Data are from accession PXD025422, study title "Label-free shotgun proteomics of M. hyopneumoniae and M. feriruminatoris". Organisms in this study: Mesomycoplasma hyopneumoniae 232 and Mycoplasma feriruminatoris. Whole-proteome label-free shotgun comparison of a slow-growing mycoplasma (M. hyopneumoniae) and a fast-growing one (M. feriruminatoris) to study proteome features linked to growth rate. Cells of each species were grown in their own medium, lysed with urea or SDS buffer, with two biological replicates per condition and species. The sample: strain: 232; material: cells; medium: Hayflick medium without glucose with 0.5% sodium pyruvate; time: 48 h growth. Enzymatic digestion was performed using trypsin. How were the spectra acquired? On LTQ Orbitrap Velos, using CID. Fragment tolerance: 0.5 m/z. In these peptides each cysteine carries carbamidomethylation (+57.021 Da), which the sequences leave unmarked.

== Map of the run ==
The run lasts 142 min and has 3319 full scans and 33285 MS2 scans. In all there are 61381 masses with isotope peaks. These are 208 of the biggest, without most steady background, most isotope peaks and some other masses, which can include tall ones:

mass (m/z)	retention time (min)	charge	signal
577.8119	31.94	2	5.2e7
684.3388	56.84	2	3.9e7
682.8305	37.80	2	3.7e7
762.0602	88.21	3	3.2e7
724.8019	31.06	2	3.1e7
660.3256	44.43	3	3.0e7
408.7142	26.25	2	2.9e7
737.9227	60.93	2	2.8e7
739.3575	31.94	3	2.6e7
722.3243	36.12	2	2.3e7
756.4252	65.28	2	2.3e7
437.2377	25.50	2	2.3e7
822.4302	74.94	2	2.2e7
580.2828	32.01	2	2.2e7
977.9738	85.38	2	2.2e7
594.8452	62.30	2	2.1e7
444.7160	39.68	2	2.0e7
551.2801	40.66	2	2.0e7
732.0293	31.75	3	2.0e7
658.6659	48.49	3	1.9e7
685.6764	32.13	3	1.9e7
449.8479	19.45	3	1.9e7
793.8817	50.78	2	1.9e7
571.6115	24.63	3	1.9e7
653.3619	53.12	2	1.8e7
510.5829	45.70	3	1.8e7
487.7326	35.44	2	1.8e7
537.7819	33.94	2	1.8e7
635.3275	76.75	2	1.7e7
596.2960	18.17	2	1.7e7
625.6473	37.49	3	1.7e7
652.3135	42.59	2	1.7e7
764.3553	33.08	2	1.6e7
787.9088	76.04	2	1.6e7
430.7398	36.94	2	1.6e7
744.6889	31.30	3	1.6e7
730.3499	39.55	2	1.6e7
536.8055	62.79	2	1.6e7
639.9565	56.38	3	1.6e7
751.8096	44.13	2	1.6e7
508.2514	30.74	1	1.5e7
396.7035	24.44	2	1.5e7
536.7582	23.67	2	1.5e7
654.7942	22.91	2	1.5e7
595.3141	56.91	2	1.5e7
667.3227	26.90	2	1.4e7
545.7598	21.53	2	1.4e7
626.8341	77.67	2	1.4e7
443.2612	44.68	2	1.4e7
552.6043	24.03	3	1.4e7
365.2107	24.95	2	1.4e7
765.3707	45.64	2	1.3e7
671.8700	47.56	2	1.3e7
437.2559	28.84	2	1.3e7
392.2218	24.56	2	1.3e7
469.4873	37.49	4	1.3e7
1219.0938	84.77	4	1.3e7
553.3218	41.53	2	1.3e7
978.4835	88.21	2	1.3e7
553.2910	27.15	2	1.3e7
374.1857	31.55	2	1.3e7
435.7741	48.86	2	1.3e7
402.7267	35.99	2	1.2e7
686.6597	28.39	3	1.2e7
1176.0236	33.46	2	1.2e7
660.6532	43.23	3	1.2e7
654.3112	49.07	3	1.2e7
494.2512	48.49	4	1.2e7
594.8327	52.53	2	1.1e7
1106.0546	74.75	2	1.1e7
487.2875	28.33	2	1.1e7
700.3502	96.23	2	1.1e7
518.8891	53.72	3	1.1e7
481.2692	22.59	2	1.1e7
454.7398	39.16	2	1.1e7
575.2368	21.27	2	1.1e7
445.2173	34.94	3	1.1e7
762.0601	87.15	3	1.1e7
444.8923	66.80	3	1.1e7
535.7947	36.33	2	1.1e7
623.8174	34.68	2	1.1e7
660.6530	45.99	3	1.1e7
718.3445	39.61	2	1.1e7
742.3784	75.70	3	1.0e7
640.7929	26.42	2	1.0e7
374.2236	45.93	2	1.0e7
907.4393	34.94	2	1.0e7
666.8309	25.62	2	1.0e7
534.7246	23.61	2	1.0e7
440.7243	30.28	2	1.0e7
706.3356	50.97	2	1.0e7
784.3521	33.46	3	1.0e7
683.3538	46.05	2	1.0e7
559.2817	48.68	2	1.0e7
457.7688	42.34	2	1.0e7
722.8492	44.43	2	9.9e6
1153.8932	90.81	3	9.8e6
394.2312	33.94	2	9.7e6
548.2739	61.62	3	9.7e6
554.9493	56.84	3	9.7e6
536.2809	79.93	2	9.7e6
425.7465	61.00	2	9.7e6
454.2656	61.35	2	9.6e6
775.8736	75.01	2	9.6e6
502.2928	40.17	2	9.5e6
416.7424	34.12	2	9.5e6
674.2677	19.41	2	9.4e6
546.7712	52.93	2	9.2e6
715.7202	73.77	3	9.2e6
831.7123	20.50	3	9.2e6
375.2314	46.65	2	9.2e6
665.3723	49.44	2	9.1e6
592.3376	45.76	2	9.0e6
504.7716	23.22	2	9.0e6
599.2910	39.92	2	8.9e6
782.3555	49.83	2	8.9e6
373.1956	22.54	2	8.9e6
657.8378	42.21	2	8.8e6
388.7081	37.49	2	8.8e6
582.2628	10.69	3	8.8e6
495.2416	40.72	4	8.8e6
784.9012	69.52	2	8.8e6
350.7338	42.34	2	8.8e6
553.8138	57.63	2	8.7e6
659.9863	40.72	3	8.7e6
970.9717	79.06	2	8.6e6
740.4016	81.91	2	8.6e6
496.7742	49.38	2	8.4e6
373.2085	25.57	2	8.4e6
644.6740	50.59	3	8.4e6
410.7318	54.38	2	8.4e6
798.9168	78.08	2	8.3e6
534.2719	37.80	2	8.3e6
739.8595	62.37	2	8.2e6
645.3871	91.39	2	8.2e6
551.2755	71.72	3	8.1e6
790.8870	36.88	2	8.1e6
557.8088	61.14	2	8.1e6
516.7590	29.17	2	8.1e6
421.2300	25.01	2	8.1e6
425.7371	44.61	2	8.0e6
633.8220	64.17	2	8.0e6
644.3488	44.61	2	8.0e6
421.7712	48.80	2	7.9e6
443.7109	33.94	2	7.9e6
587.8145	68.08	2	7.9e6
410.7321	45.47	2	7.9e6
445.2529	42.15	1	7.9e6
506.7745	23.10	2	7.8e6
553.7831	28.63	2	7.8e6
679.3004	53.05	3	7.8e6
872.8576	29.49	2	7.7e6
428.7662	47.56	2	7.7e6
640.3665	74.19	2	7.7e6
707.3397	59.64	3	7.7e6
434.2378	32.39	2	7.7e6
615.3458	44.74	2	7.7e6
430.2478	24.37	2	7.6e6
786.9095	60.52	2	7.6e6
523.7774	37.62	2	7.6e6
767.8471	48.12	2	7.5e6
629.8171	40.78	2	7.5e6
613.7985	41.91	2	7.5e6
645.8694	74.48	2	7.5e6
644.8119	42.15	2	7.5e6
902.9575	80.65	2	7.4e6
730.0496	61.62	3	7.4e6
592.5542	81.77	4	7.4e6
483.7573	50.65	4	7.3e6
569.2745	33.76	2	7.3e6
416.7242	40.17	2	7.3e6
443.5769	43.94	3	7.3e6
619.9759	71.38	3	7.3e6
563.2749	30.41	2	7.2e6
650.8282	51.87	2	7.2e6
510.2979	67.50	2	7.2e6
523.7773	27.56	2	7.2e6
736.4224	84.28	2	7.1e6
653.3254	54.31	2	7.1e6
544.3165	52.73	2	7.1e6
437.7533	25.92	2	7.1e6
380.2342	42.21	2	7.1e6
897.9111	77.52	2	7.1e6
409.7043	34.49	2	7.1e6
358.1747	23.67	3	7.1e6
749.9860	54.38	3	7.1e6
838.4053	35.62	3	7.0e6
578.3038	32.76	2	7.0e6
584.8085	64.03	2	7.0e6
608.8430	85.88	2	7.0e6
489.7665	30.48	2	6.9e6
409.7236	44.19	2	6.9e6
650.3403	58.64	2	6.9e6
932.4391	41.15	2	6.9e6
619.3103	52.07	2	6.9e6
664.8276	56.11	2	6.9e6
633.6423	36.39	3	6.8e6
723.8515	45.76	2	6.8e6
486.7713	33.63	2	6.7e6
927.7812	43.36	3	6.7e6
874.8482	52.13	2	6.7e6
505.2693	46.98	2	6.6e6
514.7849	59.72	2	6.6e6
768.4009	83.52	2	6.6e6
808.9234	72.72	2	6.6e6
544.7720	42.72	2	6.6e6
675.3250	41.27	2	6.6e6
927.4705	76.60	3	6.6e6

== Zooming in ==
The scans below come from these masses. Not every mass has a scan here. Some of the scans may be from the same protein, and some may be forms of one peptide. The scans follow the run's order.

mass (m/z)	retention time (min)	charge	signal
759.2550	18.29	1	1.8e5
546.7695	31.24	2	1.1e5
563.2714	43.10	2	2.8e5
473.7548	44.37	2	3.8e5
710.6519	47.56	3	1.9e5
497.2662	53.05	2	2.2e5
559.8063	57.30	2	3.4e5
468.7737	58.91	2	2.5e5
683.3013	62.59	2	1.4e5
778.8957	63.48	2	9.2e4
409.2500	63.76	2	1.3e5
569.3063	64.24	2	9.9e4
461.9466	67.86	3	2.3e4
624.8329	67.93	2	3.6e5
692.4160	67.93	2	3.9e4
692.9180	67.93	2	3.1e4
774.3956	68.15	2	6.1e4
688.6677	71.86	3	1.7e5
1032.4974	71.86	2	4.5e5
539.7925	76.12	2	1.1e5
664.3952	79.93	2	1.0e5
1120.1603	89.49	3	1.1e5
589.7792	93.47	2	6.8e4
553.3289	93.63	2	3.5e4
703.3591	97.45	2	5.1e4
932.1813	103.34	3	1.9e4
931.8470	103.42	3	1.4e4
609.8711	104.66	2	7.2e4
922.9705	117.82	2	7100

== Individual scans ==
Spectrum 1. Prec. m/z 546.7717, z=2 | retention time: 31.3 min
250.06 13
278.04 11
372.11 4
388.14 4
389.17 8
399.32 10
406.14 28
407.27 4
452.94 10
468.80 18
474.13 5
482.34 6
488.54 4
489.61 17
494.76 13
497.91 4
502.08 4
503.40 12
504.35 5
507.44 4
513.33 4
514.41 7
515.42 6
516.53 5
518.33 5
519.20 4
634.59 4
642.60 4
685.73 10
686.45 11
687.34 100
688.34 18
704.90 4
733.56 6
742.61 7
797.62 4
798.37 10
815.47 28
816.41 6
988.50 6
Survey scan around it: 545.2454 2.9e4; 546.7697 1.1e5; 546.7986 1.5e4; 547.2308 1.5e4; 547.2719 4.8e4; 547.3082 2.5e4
Sequence: NYQPSNIEK
Confidence: very likely
Assigned peaks:
503.40 → y4
687.34 → y6
815.47 → y7
489.61 → y8 2+
278.04 → b2
406.14 → b3
372.11 → y3-NH3
798.37 → y7-NH3
399.32 → y7-H2O 2+
388.14 → b3-H2O
250.06 → a2
407.27 → b3 isotope
504.35 → y4 isotope
688.34 → y6 isotope
816.41 → y7 isotope

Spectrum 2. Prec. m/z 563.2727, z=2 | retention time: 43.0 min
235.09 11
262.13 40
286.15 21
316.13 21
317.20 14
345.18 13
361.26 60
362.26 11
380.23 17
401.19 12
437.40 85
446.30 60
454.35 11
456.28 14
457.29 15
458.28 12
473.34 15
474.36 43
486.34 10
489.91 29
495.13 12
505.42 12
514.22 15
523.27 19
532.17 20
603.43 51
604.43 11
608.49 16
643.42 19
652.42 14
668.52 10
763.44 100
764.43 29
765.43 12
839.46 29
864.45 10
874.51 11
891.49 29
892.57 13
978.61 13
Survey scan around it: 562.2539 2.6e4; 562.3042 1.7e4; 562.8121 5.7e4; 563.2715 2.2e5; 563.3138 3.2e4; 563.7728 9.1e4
Sequence: FSQCEIVSR
Confidence: near certain
Assigned peaks:
262.13 → y2
361.26 → y3
474.36 → y4
603.43 → y5
763.44 → y6
891.49 → y7
446.30 → y7 2+
978.61 → y8
489.91 → y8 2+
235.09 → b2
523.27 → b4
652.42 → b5
864.45 → b7
457.29 → y4-NH3
874.51 → y7-NH3
437.40 → y7-H2O 2+
345.18 → b3-H2O
362.26 → y3 isotope
604.43 → y5 isotope
764.43 → y6 isotope
892.57 → y7 isotope

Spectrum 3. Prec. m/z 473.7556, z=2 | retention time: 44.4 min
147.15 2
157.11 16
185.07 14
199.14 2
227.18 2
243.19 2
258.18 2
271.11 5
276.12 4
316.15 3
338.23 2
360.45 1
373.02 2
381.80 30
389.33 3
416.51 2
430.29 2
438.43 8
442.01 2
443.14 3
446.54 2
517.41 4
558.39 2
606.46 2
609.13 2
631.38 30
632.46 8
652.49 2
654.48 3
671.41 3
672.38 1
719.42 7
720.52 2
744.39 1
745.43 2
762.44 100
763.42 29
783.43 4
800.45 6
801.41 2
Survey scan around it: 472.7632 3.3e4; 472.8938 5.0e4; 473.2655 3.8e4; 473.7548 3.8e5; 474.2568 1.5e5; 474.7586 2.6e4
Sequence: AIMNQLEK
Confidence: near certain
Assigned peaks:
147.15 → y1
276.12 → y2
389.33 → y3
517.41 → y4
631.38 → y5
762.44 → y6
381.80 → y6 2+
438.43 → y7 2+
185.07 → b2
430.29 → b4
671.41 → b6
800.45 → b7
258.18 → y2-H2O
745.43 → y6-NH3
654.48 → b6-NH3
783.43 → b7-NH3
157.11 → a2
632.46 → y5 isotope
672.38 → b6 isotope
763.42 → y6 isotope
801.41 → b7 isotope

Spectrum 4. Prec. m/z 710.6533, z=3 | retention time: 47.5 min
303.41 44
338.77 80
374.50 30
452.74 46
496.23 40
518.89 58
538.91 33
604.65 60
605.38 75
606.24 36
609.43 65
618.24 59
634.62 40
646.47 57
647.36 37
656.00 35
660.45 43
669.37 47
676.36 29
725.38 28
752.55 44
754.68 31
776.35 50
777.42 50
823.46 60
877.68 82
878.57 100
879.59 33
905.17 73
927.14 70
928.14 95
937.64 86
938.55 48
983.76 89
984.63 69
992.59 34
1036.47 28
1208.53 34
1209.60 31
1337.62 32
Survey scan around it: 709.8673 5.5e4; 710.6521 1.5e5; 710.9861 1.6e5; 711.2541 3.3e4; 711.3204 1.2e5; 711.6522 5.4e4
Sequence: unassigned

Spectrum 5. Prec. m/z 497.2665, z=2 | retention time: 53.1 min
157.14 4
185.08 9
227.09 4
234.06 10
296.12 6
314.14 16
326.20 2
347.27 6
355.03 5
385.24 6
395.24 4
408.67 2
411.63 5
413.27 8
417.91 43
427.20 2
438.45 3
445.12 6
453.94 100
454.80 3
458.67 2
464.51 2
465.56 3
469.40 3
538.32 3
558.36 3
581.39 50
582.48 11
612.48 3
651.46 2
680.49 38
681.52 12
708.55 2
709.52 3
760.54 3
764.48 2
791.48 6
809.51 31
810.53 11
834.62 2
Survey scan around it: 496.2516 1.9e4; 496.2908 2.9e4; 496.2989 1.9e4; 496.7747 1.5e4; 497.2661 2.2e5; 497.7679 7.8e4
Sequence: SPEVSFISK
Confidence: near certain
Assigned peaks:
234.06 → y2
347.27 → y3
581.39 → y5
680.49 → y6
809.51 → y7
453.94 → y8 2+
185.08 → b2
314.14 → b3
413.27 → b4
760.54 → b7
791.48 → y7-H2O
296.12 → b3-H2O
395.24 → b4-H2O
157.14 → a2
385.24 → a4
582.48 → y5 isotope
681.52 → y6 isotope
810.53 → y7 isotope

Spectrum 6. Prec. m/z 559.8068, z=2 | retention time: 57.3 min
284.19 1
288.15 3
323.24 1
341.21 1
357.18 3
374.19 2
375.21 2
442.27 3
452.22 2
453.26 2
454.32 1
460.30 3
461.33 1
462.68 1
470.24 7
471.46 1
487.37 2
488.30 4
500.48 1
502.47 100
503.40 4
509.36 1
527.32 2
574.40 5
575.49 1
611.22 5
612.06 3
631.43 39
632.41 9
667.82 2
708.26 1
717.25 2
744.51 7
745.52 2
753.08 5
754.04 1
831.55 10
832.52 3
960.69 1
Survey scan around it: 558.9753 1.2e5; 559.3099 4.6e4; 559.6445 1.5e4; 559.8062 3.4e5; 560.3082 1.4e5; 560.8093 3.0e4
Sequence: TGESIGSLNLK
Confidence: near certain
Assigned peaks:
374.19 → y3
487.37 → y4
574.40 → y5
631.43 → y6
744.51 → y7
831.55 → y8
288.15 → b3
375.21 → b4
488.30 → b5
357.18 → b4-H2O
470.24 → b5-H2O
460.30 → a5
575.49 → y5 isotope
832.52 → y8 isotope

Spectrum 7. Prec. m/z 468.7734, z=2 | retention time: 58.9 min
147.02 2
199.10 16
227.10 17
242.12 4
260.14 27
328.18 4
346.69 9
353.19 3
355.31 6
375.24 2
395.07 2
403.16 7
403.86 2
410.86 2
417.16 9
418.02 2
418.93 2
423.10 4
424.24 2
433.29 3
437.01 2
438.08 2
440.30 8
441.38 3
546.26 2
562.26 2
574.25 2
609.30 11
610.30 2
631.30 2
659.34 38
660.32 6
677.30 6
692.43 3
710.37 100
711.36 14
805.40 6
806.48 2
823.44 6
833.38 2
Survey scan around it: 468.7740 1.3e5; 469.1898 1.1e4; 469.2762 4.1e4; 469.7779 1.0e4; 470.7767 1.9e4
Sequence: ILTYADIK
Confidence: near certain
Assigned peaks:
260.14 → y2
609.30 → y5
710.37 → y6
823.44 → y7
227.10 → b2
328.18 → b3
562.26 → b5
677.30 → b6
242.12 → y2-H2O
692.43 → y6-H2O
346.69 → y6-H2O 2+
805.40 → y7-H2O
403.16 → y7-H2O 2+
659.34 → b6-H2O
199.10 → a2
610.30 → y5 isotope
711.36 → y6 isotope

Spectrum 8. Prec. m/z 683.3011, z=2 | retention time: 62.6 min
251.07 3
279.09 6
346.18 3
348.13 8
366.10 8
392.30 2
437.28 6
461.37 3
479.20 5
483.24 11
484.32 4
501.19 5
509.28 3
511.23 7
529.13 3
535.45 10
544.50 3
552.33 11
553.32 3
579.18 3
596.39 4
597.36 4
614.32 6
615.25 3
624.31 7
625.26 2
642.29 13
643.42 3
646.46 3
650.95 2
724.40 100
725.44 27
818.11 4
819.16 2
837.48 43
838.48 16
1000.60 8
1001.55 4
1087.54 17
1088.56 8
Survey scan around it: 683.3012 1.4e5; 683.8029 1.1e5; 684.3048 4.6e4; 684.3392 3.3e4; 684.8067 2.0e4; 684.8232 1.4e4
Sequence: YDSYLGDDYVR
Confidence: near certain
Assigned peaks:
437.28 → y3
552.33 → y4
724.40 → y6
837.48 → y7
1000.60 → y8
1087.54 → y9
544.50 → y9 2+
279.09 → b2
366.10 → b3
529.13 → b4
642.29 → b5
535.45 → y9-H2O 2+
348.13 → b3-H2O
511.23 → b4-H2O
624.31 → b5-H2O
251.07 → a2
501.19 → a4
614.32 → a5
553.32 → y4 isotope
625.26 → b5-H2O isotope
643.42 → b5 isotope
725.44 → y6 isotope
838.48 → y7 isotope
1001.55 → y8 isotope
1088.56 → y9 isotope

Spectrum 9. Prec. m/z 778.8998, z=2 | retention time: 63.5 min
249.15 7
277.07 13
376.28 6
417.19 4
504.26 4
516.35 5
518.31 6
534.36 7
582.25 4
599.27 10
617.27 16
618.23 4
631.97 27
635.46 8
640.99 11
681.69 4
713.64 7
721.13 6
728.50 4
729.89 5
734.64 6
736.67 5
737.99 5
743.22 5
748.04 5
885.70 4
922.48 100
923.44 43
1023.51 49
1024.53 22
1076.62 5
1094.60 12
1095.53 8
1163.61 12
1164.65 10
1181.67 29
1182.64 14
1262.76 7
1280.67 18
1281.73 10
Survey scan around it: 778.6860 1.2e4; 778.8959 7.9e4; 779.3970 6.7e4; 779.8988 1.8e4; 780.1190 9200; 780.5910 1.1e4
Sequence: IYVSATPASYEIDK
Confidence: near certain
Assigned peaks:
504.26 → y4
922.48 → y8
1023.51 → y9
1094.60 → y10
1181.67 → y11
1280.67 → y12
640.99 → y12 2+
277.07 → b2
376.28 → b3
534.36 → b5
635.46 → b6
1182.64 → b11
1076.62 → y10-H2O
1163.61 → y11-H2O
1262.76 → y12-H2O
631.97 → y12-H2O 2+
516.35 → b5-H2O
617.27 → b6-H2O
249.15 → a2
618.23 → b6-H2O isotope
923.44 → y8 isotope
1024.53 → y9 isotope
1095.53 → y10 isotope
1281.73 → y12 isotope

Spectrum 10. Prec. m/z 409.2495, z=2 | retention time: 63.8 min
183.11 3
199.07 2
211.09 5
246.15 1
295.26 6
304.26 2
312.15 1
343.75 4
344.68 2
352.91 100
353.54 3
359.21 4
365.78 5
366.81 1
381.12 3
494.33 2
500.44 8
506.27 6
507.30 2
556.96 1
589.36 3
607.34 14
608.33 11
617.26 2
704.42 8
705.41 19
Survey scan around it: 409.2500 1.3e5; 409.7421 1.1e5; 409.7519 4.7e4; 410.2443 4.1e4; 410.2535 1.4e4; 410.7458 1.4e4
Sequence: IPTFLAR
Confidence: near certain
Assigned peaks:
246.15 → y2
359.21 → y3
506.27 → y4
607.34 → y5
304.26 → y5 2+
704.42 → y6
352.91 → y6 2+
211.09 → b2
312.15 → b3
589.36 → y5-H2O
343.75 → y6-H2O 2+
183.11 → a2
507.30 → y4 isotope

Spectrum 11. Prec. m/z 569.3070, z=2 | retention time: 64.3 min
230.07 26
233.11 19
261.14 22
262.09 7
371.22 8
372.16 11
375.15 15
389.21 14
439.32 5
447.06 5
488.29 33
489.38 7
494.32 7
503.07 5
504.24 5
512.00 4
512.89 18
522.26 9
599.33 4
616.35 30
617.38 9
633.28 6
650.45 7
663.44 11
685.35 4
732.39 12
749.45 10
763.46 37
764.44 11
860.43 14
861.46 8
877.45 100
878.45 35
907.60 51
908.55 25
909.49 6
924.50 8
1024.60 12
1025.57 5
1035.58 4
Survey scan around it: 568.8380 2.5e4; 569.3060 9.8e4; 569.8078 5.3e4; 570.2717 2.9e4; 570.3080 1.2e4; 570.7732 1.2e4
Sequence: IFNFQVQNK
Confidence: near certain
Assigned peaks:
389.21 → y3
488.29 → y4
616.35 → y5
763.46 → y6
877.45 → y7
439.32 → y7 2+
1024.60 → y8
512.89 → y8 2+
375.15 → b3
522.26 → b4
650.45 → b5
749.45 → b6
371.22 → y3-H2O
372.16 → y3-NH3
599.33 → y5-NH3
504.24 → b4-H2O
633.28 → b5-NH3
732.39 → b6-NH3
233.11 → a2
494.32 → a4
261.14 → y2 or b2
860.43 → b7-NH3 or y7-NH3
489.38 → y4 isotope
617.38 → y5 isotope
764.44 → y6 isotope
878.45 → y7 isotope
1025.57 → y8 isotope

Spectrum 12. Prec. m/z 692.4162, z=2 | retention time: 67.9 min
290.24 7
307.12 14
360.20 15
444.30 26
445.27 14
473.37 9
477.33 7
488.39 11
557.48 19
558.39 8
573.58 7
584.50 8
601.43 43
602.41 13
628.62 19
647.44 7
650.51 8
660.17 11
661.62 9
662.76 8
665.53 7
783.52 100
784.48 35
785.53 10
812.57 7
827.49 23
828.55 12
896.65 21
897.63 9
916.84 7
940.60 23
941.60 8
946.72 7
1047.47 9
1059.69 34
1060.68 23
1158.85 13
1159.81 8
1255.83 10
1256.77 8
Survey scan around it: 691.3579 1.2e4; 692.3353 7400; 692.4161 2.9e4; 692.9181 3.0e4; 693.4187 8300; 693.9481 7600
Sequence: KPVYIPEIPTVK
Confidence: near certain
Assigned peaks:
444.30 → y4
557.48 → y5
783.52 → y7
896.65 → y8
1059.69 → y9
1158.85 → y10
1255.83 → y11
628.62 → y11 2+
488.39 → b4
601.43 → b5
827.49 → b7
940.60 → b8
584.50 → b5-NH3
573.58 → a5
558.39 → y5 isotope
602.41 → b5 isotope
784.48 → y7 isotope
828.55 → b7 isotope
897.63 → y8 isotope
941.60 → b8 isotope
1060.68 → y9 isotope
1159.81 → y10 isotope
1256.77 → y11 isotope

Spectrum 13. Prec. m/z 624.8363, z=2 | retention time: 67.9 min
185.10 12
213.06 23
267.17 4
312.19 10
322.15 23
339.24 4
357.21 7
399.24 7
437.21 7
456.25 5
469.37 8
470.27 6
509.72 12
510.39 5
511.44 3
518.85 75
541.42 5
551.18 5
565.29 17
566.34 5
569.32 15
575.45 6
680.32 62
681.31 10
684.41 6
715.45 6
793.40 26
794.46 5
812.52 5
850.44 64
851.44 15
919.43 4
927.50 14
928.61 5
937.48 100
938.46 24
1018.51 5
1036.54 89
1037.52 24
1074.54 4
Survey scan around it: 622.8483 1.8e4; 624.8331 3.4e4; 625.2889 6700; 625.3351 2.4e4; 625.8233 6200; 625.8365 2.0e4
Sequence: VIVSGLDQDFR
Confidence: very likely
Assigned peaks:
322.15 → y2
437.21 → y3
565.29 → y4
680.32 → y5
793.40 → y6
850.44 → y7
937.48 → y8
469.37 → y8 2+
1036.54 → y9
518.85 → y9 2+
575.45 → y10 2+
213.06 → b2
312.19 → b3
399.24 → b4
456.25 → b5
569.32 → b6
684.41 → b7
812.52 → b8
927.50 → b9
1074.54 → b10
919.43 → y8-H2O
1018.51 → y9-H2O
509.72 → y9-H2O 2+
185.10 → a2
541.42 → a6
566.34 → y4 isotope
681.31 → y5 isotope
851.44 → y7 isotope
928.61 → b9 isotope
938.46 → y8 isotope
1037.52 → y9 isotope

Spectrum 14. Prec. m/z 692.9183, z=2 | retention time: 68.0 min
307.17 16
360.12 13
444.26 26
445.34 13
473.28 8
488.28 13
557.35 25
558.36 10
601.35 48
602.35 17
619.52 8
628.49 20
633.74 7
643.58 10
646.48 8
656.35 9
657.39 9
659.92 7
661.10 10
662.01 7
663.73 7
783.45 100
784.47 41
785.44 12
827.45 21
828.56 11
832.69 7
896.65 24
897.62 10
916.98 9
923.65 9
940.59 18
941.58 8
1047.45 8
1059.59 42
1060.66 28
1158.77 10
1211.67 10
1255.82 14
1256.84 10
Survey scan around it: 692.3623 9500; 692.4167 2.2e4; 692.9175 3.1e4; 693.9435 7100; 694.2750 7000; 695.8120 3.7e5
Sequence: KPVYIPEIPTVK as its M+1 isotope
Confidence: near certain
Assigned peaks:
444.26 → y4
557.35 → y5
783.45 → y7
896.65 → y8
1059.59 → y9
1158.77 → y10
1255.82 → y11
628.49 → y11 2+
488.28 → b4
601.35 → b5
827.45 → b7
940.59 → b8
307.17 → b3-H2O
619.52 → b11 2+ or y11-H2O 2+
558.36 → y5 isotope
602.35 → b5 isotope
784.47 → y7 isotope
828.56 → b7 isotope
897.62 → y8 isotope
941.58 → b8 isotope
1060.66 → y9 isotope
1256.84 → y11 isotope

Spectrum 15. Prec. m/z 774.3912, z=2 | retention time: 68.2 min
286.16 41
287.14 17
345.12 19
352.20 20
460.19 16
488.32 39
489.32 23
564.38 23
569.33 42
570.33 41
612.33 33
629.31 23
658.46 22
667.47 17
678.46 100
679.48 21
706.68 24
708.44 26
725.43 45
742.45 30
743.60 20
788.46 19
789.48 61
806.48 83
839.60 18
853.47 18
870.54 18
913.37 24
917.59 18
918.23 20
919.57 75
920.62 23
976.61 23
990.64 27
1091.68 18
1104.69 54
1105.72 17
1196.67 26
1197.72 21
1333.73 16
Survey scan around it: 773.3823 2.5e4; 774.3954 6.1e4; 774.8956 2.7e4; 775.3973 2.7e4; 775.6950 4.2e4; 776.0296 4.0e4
Sequence: NDDVNAIQGGLVHPV
Confidence: near certain
Assigned peaks:
352.20 → y3
564.38 → y5
678.46 → y7
806.48 → y8
919.57 → y9
990.64 → y10
1104.69 → y11
345.12 → b3
629.31 → b6
742.45 → b7
870.54 → b8
1196.67 → b12
1333.73 → b13
667.47 → b13 2+
788.46 → y8-H2O
789.48 → y8-NH3
708.44 → y14-H2O 2+
612.33 → b6-NH3
853.47 → b8-NH3
679.48 → y7 isotope
920.62 → y9 isotope
1105.72 → y11 isotope
1197.72 → b12 isotope

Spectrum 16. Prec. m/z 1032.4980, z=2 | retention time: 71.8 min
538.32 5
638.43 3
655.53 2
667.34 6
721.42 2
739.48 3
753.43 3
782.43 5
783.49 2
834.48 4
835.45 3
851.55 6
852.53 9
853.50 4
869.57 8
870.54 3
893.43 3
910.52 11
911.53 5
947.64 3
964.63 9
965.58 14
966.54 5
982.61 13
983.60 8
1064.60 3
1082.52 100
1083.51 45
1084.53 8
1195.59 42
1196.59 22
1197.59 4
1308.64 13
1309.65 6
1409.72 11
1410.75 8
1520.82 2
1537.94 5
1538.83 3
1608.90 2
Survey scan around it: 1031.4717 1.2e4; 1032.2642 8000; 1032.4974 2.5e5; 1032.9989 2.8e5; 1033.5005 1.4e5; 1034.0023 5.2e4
Sequence: VLNEAQTLIGDQDEYEAR
Confidence: near certain
Assigned peaks:
538.32 → y4
667.34 → y5
782.43 → y6
910.52 → y7
1082.52 → y9
1195.59 → y10
1308.64 → y11
1409.72 → y12
1608.90 → y14
655.53 → b6
869.57 → b8
982.61 → b9
893.43 → y7-NH3
1064.60 → y9-H2O
1520.82 → y13-NH3
638.43 → b6-NH3
739.48 → b7-NH3
851.55 → b8-H2O
852.53 → b8-NH3
964.63 → b9-H2O
965.58 → b9-NH3
783.49 → y6 isotope
853.50 → b8-NH3 isotope
870.54 → b8 isotope
911.53 → y7 isotope
966.54 → b9-NH3 isotope
983.60 → b9 isotope
1083.51 → y9 isotope
1196.59 → y10 isotope
1309.65 → y11 isotope
1410.75 → y12 isotope

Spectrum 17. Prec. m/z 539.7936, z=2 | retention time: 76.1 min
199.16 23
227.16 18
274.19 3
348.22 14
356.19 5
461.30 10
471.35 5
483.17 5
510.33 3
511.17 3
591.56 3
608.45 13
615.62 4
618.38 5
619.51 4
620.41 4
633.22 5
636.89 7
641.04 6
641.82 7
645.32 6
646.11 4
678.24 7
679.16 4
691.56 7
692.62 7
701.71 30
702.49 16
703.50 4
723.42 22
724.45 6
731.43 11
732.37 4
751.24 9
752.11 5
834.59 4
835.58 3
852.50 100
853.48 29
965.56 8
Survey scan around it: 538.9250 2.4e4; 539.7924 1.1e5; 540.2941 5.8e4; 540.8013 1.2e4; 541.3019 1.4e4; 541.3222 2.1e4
Sequence: LLEDFLSNK
Confidence: near certain
Assigned peaks:
348.22 → y3
461.30 → y4
608.45 → y5
723.42 → y6
852.50 → y7
965.56 → y8
227.16 → b2
356.19 → b3
471.35 → b4
618.38 → b5
731.43 → b6
834.59 → y7-H2O
199.16 → a2
724.45 → y6 isotope
732.37 → b6 isotope
853.48 → y7 isotope

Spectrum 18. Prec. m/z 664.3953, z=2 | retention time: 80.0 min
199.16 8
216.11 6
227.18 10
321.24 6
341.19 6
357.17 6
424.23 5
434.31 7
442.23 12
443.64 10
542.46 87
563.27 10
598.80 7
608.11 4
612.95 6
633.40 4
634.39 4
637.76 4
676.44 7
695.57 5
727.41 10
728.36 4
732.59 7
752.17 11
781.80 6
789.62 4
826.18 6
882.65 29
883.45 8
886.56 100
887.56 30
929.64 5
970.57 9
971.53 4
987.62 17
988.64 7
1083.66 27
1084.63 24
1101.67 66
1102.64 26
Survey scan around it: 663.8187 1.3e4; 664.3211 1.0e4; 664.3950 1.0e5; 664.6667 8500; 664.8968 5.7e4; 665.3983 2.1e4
Sequence: LINTPLLEISSK
Confidence: near certain
Assigned peaks:
321.24 → y3
434.31 → y4
563.27 → y5
676.44 → y6
789.62 → y7
886.56 → y8
987.62 → y9
1101.67 → y10
608.11 → y11 2+
227.18 → b2
341.19 → b3
442.23 → b4
216.11 → y2-H2O
970.57 → y9-NH3
1083.66 → y10-H2O
542.46 → y10-H2O 2+
424.23 → b4-H2O
634.39 → b6-H2O
199.16 → a2
887.56 → y8 isotope
971.53 → y9-NH3 isotope
988.64 → y9 isotope
1102.64 → y10 isotope

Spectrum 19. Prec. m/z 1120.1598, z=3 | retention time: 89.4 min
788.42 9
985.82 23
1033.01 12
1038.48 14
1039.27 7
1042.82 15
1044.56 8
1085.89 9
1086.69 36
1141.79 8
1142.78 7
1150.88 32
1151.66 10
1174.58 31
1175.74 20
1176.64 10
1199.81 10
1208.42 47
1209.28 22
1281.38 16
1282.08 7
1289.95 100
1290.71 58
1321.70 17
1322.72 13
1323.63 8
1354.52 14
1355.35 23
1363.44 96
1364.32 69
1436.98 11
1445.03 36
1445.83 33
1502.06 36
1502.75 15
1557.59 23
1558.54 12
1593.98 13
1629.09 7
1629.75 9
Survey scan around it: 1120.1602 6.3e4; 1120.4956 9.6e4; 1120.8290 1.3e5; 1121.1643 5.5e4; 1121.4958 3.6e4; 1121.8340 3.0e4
Sequence: LDQNYFYDESNSREEFFGSNQWEQVAR
Confidence: near certain
Assigned peaks:
788.42 → y6
1174.58 → y10
1321.70 → y11
985.82 → y16 2+
1042.82 → y17 2+
1085.89 → y18 2+
1150.88 → y19 2+
1208.42 → y20 2+
1289.95 → y21 2+
1363.44 → y22 2+
1445.03 → y23 2+
1502.06 → y24 2+
1044.56 → y25 3+
1175.74 → y10 isotope
1322.72 → y11 isotope

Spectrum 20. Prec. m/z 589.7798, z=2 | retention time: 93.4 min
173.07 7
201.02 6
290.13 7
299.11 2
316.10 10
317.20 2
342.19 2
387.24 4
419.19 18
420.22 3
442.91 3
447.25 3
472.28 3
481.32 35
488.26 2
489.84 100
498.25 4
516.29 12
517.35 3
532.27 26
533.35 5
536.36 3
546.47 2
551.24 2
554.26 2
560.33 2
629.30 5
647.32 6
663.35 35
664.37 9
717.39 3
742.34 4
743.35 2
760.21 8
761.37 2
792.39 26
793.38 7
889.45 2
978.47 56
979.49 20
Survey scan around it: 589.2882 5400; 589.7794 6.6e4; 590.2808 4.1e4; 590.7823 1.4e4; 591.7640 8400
Sequence: SIWEMLEDR
Confidence: near certain
Assigned peaks:
290.13 → y2
419.19 → y3
532.27 → y4
663.35 → y5
792.39 → y6
978.47 → y7
489.84 → y7 2+
201.02 → b2
387.24 → b3
516.29 → b4
647.32 → b5
760.21 → b6
889.45 → b7
498.25 → b4-H2O
629.30 → b5-H2O
742.34 → b6-H2O
173.07 → a2
488.26 → a4
420.22 → y3 isotope
517.35 → b4 isotope
533.35 → y4 isotope
664.37 → y5 isotope
761.37 → b6 isotope
793.38 → y6 isotope
979.49 → y7 isotope

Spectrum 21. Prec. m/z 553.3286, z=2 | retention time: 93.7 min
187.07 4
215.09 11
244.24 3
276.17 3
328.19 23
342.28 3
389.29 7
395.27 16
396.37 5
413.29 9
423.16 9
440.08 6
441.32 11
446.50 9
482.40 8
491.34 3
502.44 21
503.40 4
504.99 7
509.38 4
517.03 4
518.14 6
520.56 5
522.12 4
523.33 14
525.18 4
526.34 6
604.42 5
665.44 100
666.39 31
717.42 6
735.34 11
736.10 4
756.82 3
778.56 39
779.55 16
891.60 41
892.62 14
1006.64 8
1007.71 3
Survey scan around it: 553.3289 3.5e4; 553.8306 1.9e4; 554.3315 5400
Sequence: VDLLYIIEK
Confidence: near certain
Assigned peaks:
276.17 → y2
389.29 → y3
502.44 → y4
665.44 → y5
778.56 → y6
891.60 → y7
446.50 → y7 2+
1006.64 → y8
215.09 → b2
328.19 → b3
441.32 → b4
604.42 → b5
717.42 → b6
423.16 → b4-H2O
187.07 → a2
413.29 → a4
503.40 → y4 isotope
666.39 → y5 isotope
779.55 → y6 isotope
892.62 → y7 isotope
1007.71 → y8 isotope

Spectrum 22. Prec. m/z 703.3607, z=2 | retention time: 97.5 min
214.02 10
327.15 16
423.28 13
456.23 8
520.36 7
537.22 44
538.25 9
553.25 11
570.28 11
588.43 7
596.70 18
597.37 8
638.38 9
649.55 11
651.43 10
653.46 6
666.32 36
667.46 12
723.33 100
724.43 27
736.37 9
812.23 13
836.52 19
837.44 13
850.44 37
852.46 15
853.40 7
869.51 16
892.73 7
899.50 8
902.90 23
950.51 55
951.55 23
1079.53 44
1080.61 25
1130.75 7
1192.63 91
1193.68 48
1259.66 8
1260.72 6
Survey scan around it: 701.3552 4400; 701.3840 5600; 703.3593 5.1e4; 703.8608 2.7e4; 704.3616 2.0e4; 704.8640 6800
Sequence: NVLENIWNFEK
Confidence: near certain
Assigned peaks:
423.28 → y3
537.22 → y4
723.33 → y5
836.52 → y6
950.51 → y7
1079.53 → y8
1192.63 → y9
596.70 → y9 2+
214.02 → b2
327.15 → b3
456.23 → b4
570.28 → b5
869.51 → b7
1130.75 → b9
1259.66 → b10
520.36 → y4-NH3
553.25 → b5-NH3
666.32 → b6-NH3
852.46 → b7-NH3
538.25 → y4 isotope
667.46 → b6-NH3 isotope
724.43 → y5 isotope
837.44 → y6 isotope
853.40 → b7-NH3 isotope
951.55 → y7 isotope
1080.61 → y8 isotope
1193.68 → y9 isotope
1260.72 → b10 isotope

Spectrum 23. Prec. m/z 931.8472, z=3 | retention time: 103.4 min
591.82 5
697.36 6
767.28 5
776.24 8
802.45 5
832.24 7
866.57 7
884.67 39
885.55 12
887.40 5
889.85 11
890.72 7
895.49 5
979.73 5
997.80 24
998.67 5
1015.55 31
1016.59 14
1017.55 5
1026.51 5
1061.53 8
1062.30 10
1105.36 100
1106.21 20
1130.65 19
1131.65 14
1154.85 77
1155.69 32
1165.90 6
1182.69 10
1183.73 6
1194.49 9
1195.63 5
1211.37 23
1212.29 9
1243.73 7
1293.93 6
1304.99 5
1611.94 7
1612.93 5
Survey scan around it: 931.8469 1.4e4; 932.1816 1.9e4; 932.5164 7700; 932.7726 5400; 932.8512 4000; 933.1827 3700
Sequence: AN[Deamidated]GEIVSQIIRPTGLIDPEIVIESTK
Confidence: likely
Assigned peaks:
1015.55 → y9
1130.65 → y10
1243.73 → y11
1611.94 → y15
884.67 → y16 2+
997.80 → y18 2+
1061.53 → y19 2+
1105.36 → y20 2+
1154.85 → y21 2+
1211.37 → y22 2+
1026.51 → b10
1182.69 → b11
591.82 → b11 2+
776.24 → b15 2+
889.85 → b17 2+
1165.90 → b22 2+
895.49 → b9-H2O
1016.59 → y9 isotope
1131.65 → y10 isotope
1183.73 → b11 isotope
1612.93 → y15 isotope

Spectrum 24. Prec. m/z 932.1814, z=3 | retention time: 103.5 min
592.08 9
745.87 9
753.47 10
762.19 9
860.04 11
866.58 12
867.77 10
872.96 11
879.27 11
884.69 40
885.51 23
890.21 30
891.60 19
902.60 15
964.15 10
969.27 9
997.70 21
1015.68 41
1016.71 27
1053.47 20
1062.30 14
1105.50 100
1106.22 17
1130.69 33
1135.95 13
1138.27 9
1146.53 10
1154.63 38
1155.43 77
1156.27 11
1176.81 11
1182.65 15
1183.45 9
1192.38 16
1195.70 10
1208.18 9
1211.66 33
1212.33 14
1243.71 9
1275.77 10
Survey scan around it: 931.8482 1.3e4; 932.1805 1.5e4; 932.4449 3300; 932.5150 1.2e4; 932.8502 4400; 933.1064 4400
Sequence: AN[Deamidated]GEIVSQIIRPTGLIDPEIVIESTK as its M+1 isotope
Confidence: likely
Close rivals: ANGEIVSQ[Deamidated]IIRPTGLIDPEIVIESTK as its M+1 isotope (long shot)
Assigned peaks (best match):
1015.68 → y9
1130.69 → y10
1243.71 → y11
884.69 → y16 2+
1105.50 → y20 2+
1154.63 → y21 2+
1211.66 → y22 2+
1275.77 → y23 2+
1182.65 → b11
592.08 → b11 2+
890.21 → b17 2+
997.70 → y18 2+ or y9-H2O
1016.71 → y9 isotope

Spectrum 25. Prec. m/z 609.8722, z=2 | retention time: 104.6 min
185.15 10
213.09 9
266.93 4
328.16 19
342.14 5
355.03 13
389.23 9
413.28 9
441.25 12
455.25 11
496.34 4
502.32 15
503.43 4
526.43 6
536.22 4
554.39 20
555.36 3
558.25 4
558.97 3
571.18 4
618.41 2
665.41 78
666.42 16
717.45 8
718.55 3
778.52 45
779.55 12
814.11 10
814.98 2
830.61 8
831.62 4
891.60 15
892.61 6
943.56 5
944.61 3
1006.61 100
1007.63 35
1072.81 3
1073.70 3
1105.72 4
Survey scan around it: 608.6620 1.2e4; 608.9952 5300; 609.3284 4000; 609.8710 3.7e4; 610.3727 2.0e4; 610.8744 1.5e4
Compared with scan 21, this peptide measures about 113.09 Da heavier. Shared peaks include that scan's y3, y4, y5, y6, y7 and y8. Moved by the same mass: scan 21's b2 to 328.16 (b3 here), b3 to 441.25 (b4 here), b4 to 554.39 (b5 here), b5 to 717.45 (b6 here), b6 to 830.61 (b7 here).
Sequence: LVDLLYIIEK
Confidence: near certain
Assigned peaks:
389.23 → y3
502.32 → y4
665.41 → y5
778.52 → y6
891.60 → y7
1006.61 → y8
1105.72 → y9
213.09 → b2
328.16 → b3
441.25 → b4
554.39 → b5
717.45 → b6
830.61 → b7
943.56 → b8
1072.81 → b9
536.22 → b5-H2O
185.15 → a2
413.28 → a4
526.43 → a5
503.43 → y4 isotope
555.36 → b5 isotope
666.42 → y5 isotope
718.55 → b6 isotope
779.55 → y6 isotope
831.62 → b7 isotope
892.61 → y7 isotope
944.61 → b8 isotope
1007.63 → y8 isotope

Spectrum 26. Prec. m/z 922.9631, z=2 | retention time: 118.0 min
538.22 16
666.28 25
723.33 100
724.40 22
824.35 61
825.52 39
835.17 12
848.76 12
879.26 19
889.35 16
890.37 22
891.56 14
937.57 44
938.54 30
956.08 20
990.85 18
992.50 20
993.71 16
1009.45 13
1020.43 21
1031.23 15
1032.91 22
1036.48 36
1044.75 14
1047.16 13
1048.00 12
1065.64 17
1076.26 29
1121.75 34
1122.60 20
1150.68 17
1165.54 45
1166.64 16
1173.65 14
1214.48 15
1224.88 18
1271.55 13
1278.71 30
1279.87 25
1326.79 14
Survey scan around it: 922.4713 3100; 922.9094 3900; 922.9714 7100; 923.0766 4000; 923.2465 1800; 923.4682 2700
Sequence: FFDGVIEVITGPMFSGK as its M+1 isotope
Confidence: very likely
Assigned peaks:
666.28 → y6
723.33 → y7
824.35 → y8
937.57 → y9
1036.48 → y10
1165.54 → y11
1278.71 → y12
1020.43 → b9
889.35 → b8-H2O
538.22 → a5
992.50 → a9
724.40 → y7 isotope
825.52 → y8 isotope
938.54 → y9 isotope
1166.64 → y11 isotope
1279.87 → y12 isotope

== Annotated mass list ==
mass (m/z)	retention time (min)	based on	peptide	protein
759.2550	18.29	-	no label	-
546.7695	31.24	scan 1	NYQPSNIEK	Uncharacterized protein (A0A223M9H2)
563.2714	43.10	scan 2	FSQCEIVSR	tdk
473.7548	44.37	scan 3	AIMNQLEK	hrcA
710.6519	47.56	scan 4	no label	-
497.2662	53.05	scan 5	SPEVSFISK	hrcA
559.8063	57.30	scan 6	TGESIGSLNLK	hrcA
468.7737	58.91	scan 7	ILTYADIK	tdk
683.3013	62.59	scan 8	YDSYLGDDYVR	-
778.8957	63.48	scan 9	IYVSATPASYEIDK	uvrB
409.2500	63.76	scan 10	IPTFLAR	tdk
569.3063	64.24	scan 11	IFNFQVQNK	hrcA
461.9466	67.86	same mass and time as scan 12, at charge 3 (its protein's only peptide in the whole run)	KPVYIPEIPTVK	mhp443 (rests on one peptide)
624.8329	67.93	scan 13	VIVSGLDQDFR	tdk
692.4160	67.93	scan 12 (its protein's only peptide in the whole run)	KPVYIPEIPTVK	mhp443 (rests on one peptide)
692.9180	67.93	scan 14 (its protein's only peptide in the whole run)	KPVYIPEIPTVK as its M+1 isotope	mhp443 (rests on one peptide)
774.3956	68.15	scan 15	NDDVNAIQGGLVHPV	mhp151
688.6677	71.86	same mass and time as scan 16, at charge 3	VLNEAQTLIGDQDEYEAR	tdk
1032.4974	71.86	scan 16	VLNEAQTLIGDQDEYEAR	tdk
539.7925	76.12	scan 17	LLEDFLSNK	hrcA
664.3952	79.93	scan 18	LINTPLLEISSK	hrcA
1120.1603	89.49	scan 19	LDQNYFYDESNSREEFFGSNQWEQVAR	mhp151
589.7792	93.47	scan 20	SIWEMLEDR	hrcA
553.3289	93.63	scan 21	VDLLYIIEK	hrcA
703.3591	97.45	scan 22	NVLENIWNFEK	Uncharacterized protein (A0A223M9H2)
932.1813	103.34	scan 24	AN[Deamidated]GEIVSQIIRPTGLIDPEIVIESTK as its M+1 isotope (uncertain)	uvrB
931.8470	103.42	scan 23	AN[Deamidated]GEIVSQIIRPTGLIDPEIVIESTK (uncertain)	uvrB, if the peptide is right
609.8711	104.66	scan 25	LVDLLYIIEK	hrcA
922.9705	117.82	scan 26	FFDGVIEVITGPMFSGK as its M+1 isotope	tdk

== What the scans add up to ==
- Scans 1 and 22: 2 peptides of Uncharacterized protein (CIB43_00299, A0A223M9H2, Mesomycoplasma hyopneumoniae). These scans cover residues 98-106 and 130-140 of its 350 residues.
- Scans 2, 7, 10, 13, 16 and 26: 6 peptides of Thymidine kinase (tdk, Q5ZZT0, Mesomycoplasma hyopneumoniae). These scans cover residues 5-21, 31-38, 50-58, 63-69, 112-122 and 160-177 of its 184 residues.
- Scans 3, 5, 6, 11, 17, 18, 20, 21 and 25: 9 peptides of Heat-inducible transcription repressor HrcA (hrcA, Q602E0, Mesomycoplasma hyopneumoniae). These scans cover residues 22-32, 46-53, 184-195, 221-229, 249-258, 260-268, 282-290 and 321-329 of its 335 residues.
- Scans 9 and 24: 2 peptides of UvrABC system protein B (uvrB, Q5ZZN8, Mesomycoplasma hyopneumoniae). These scans cover residues 413-452 of its 679 residues. Scan 23 may belong here too.
- Scans 15 and 19: 2 peptides of 5-deoxy-glucuronate isomerase (mhp151, Q601Q0, Mesomycoplasma hyopneumoniae). These scans cover residues 113-139 and 206-220 of its 268 residues.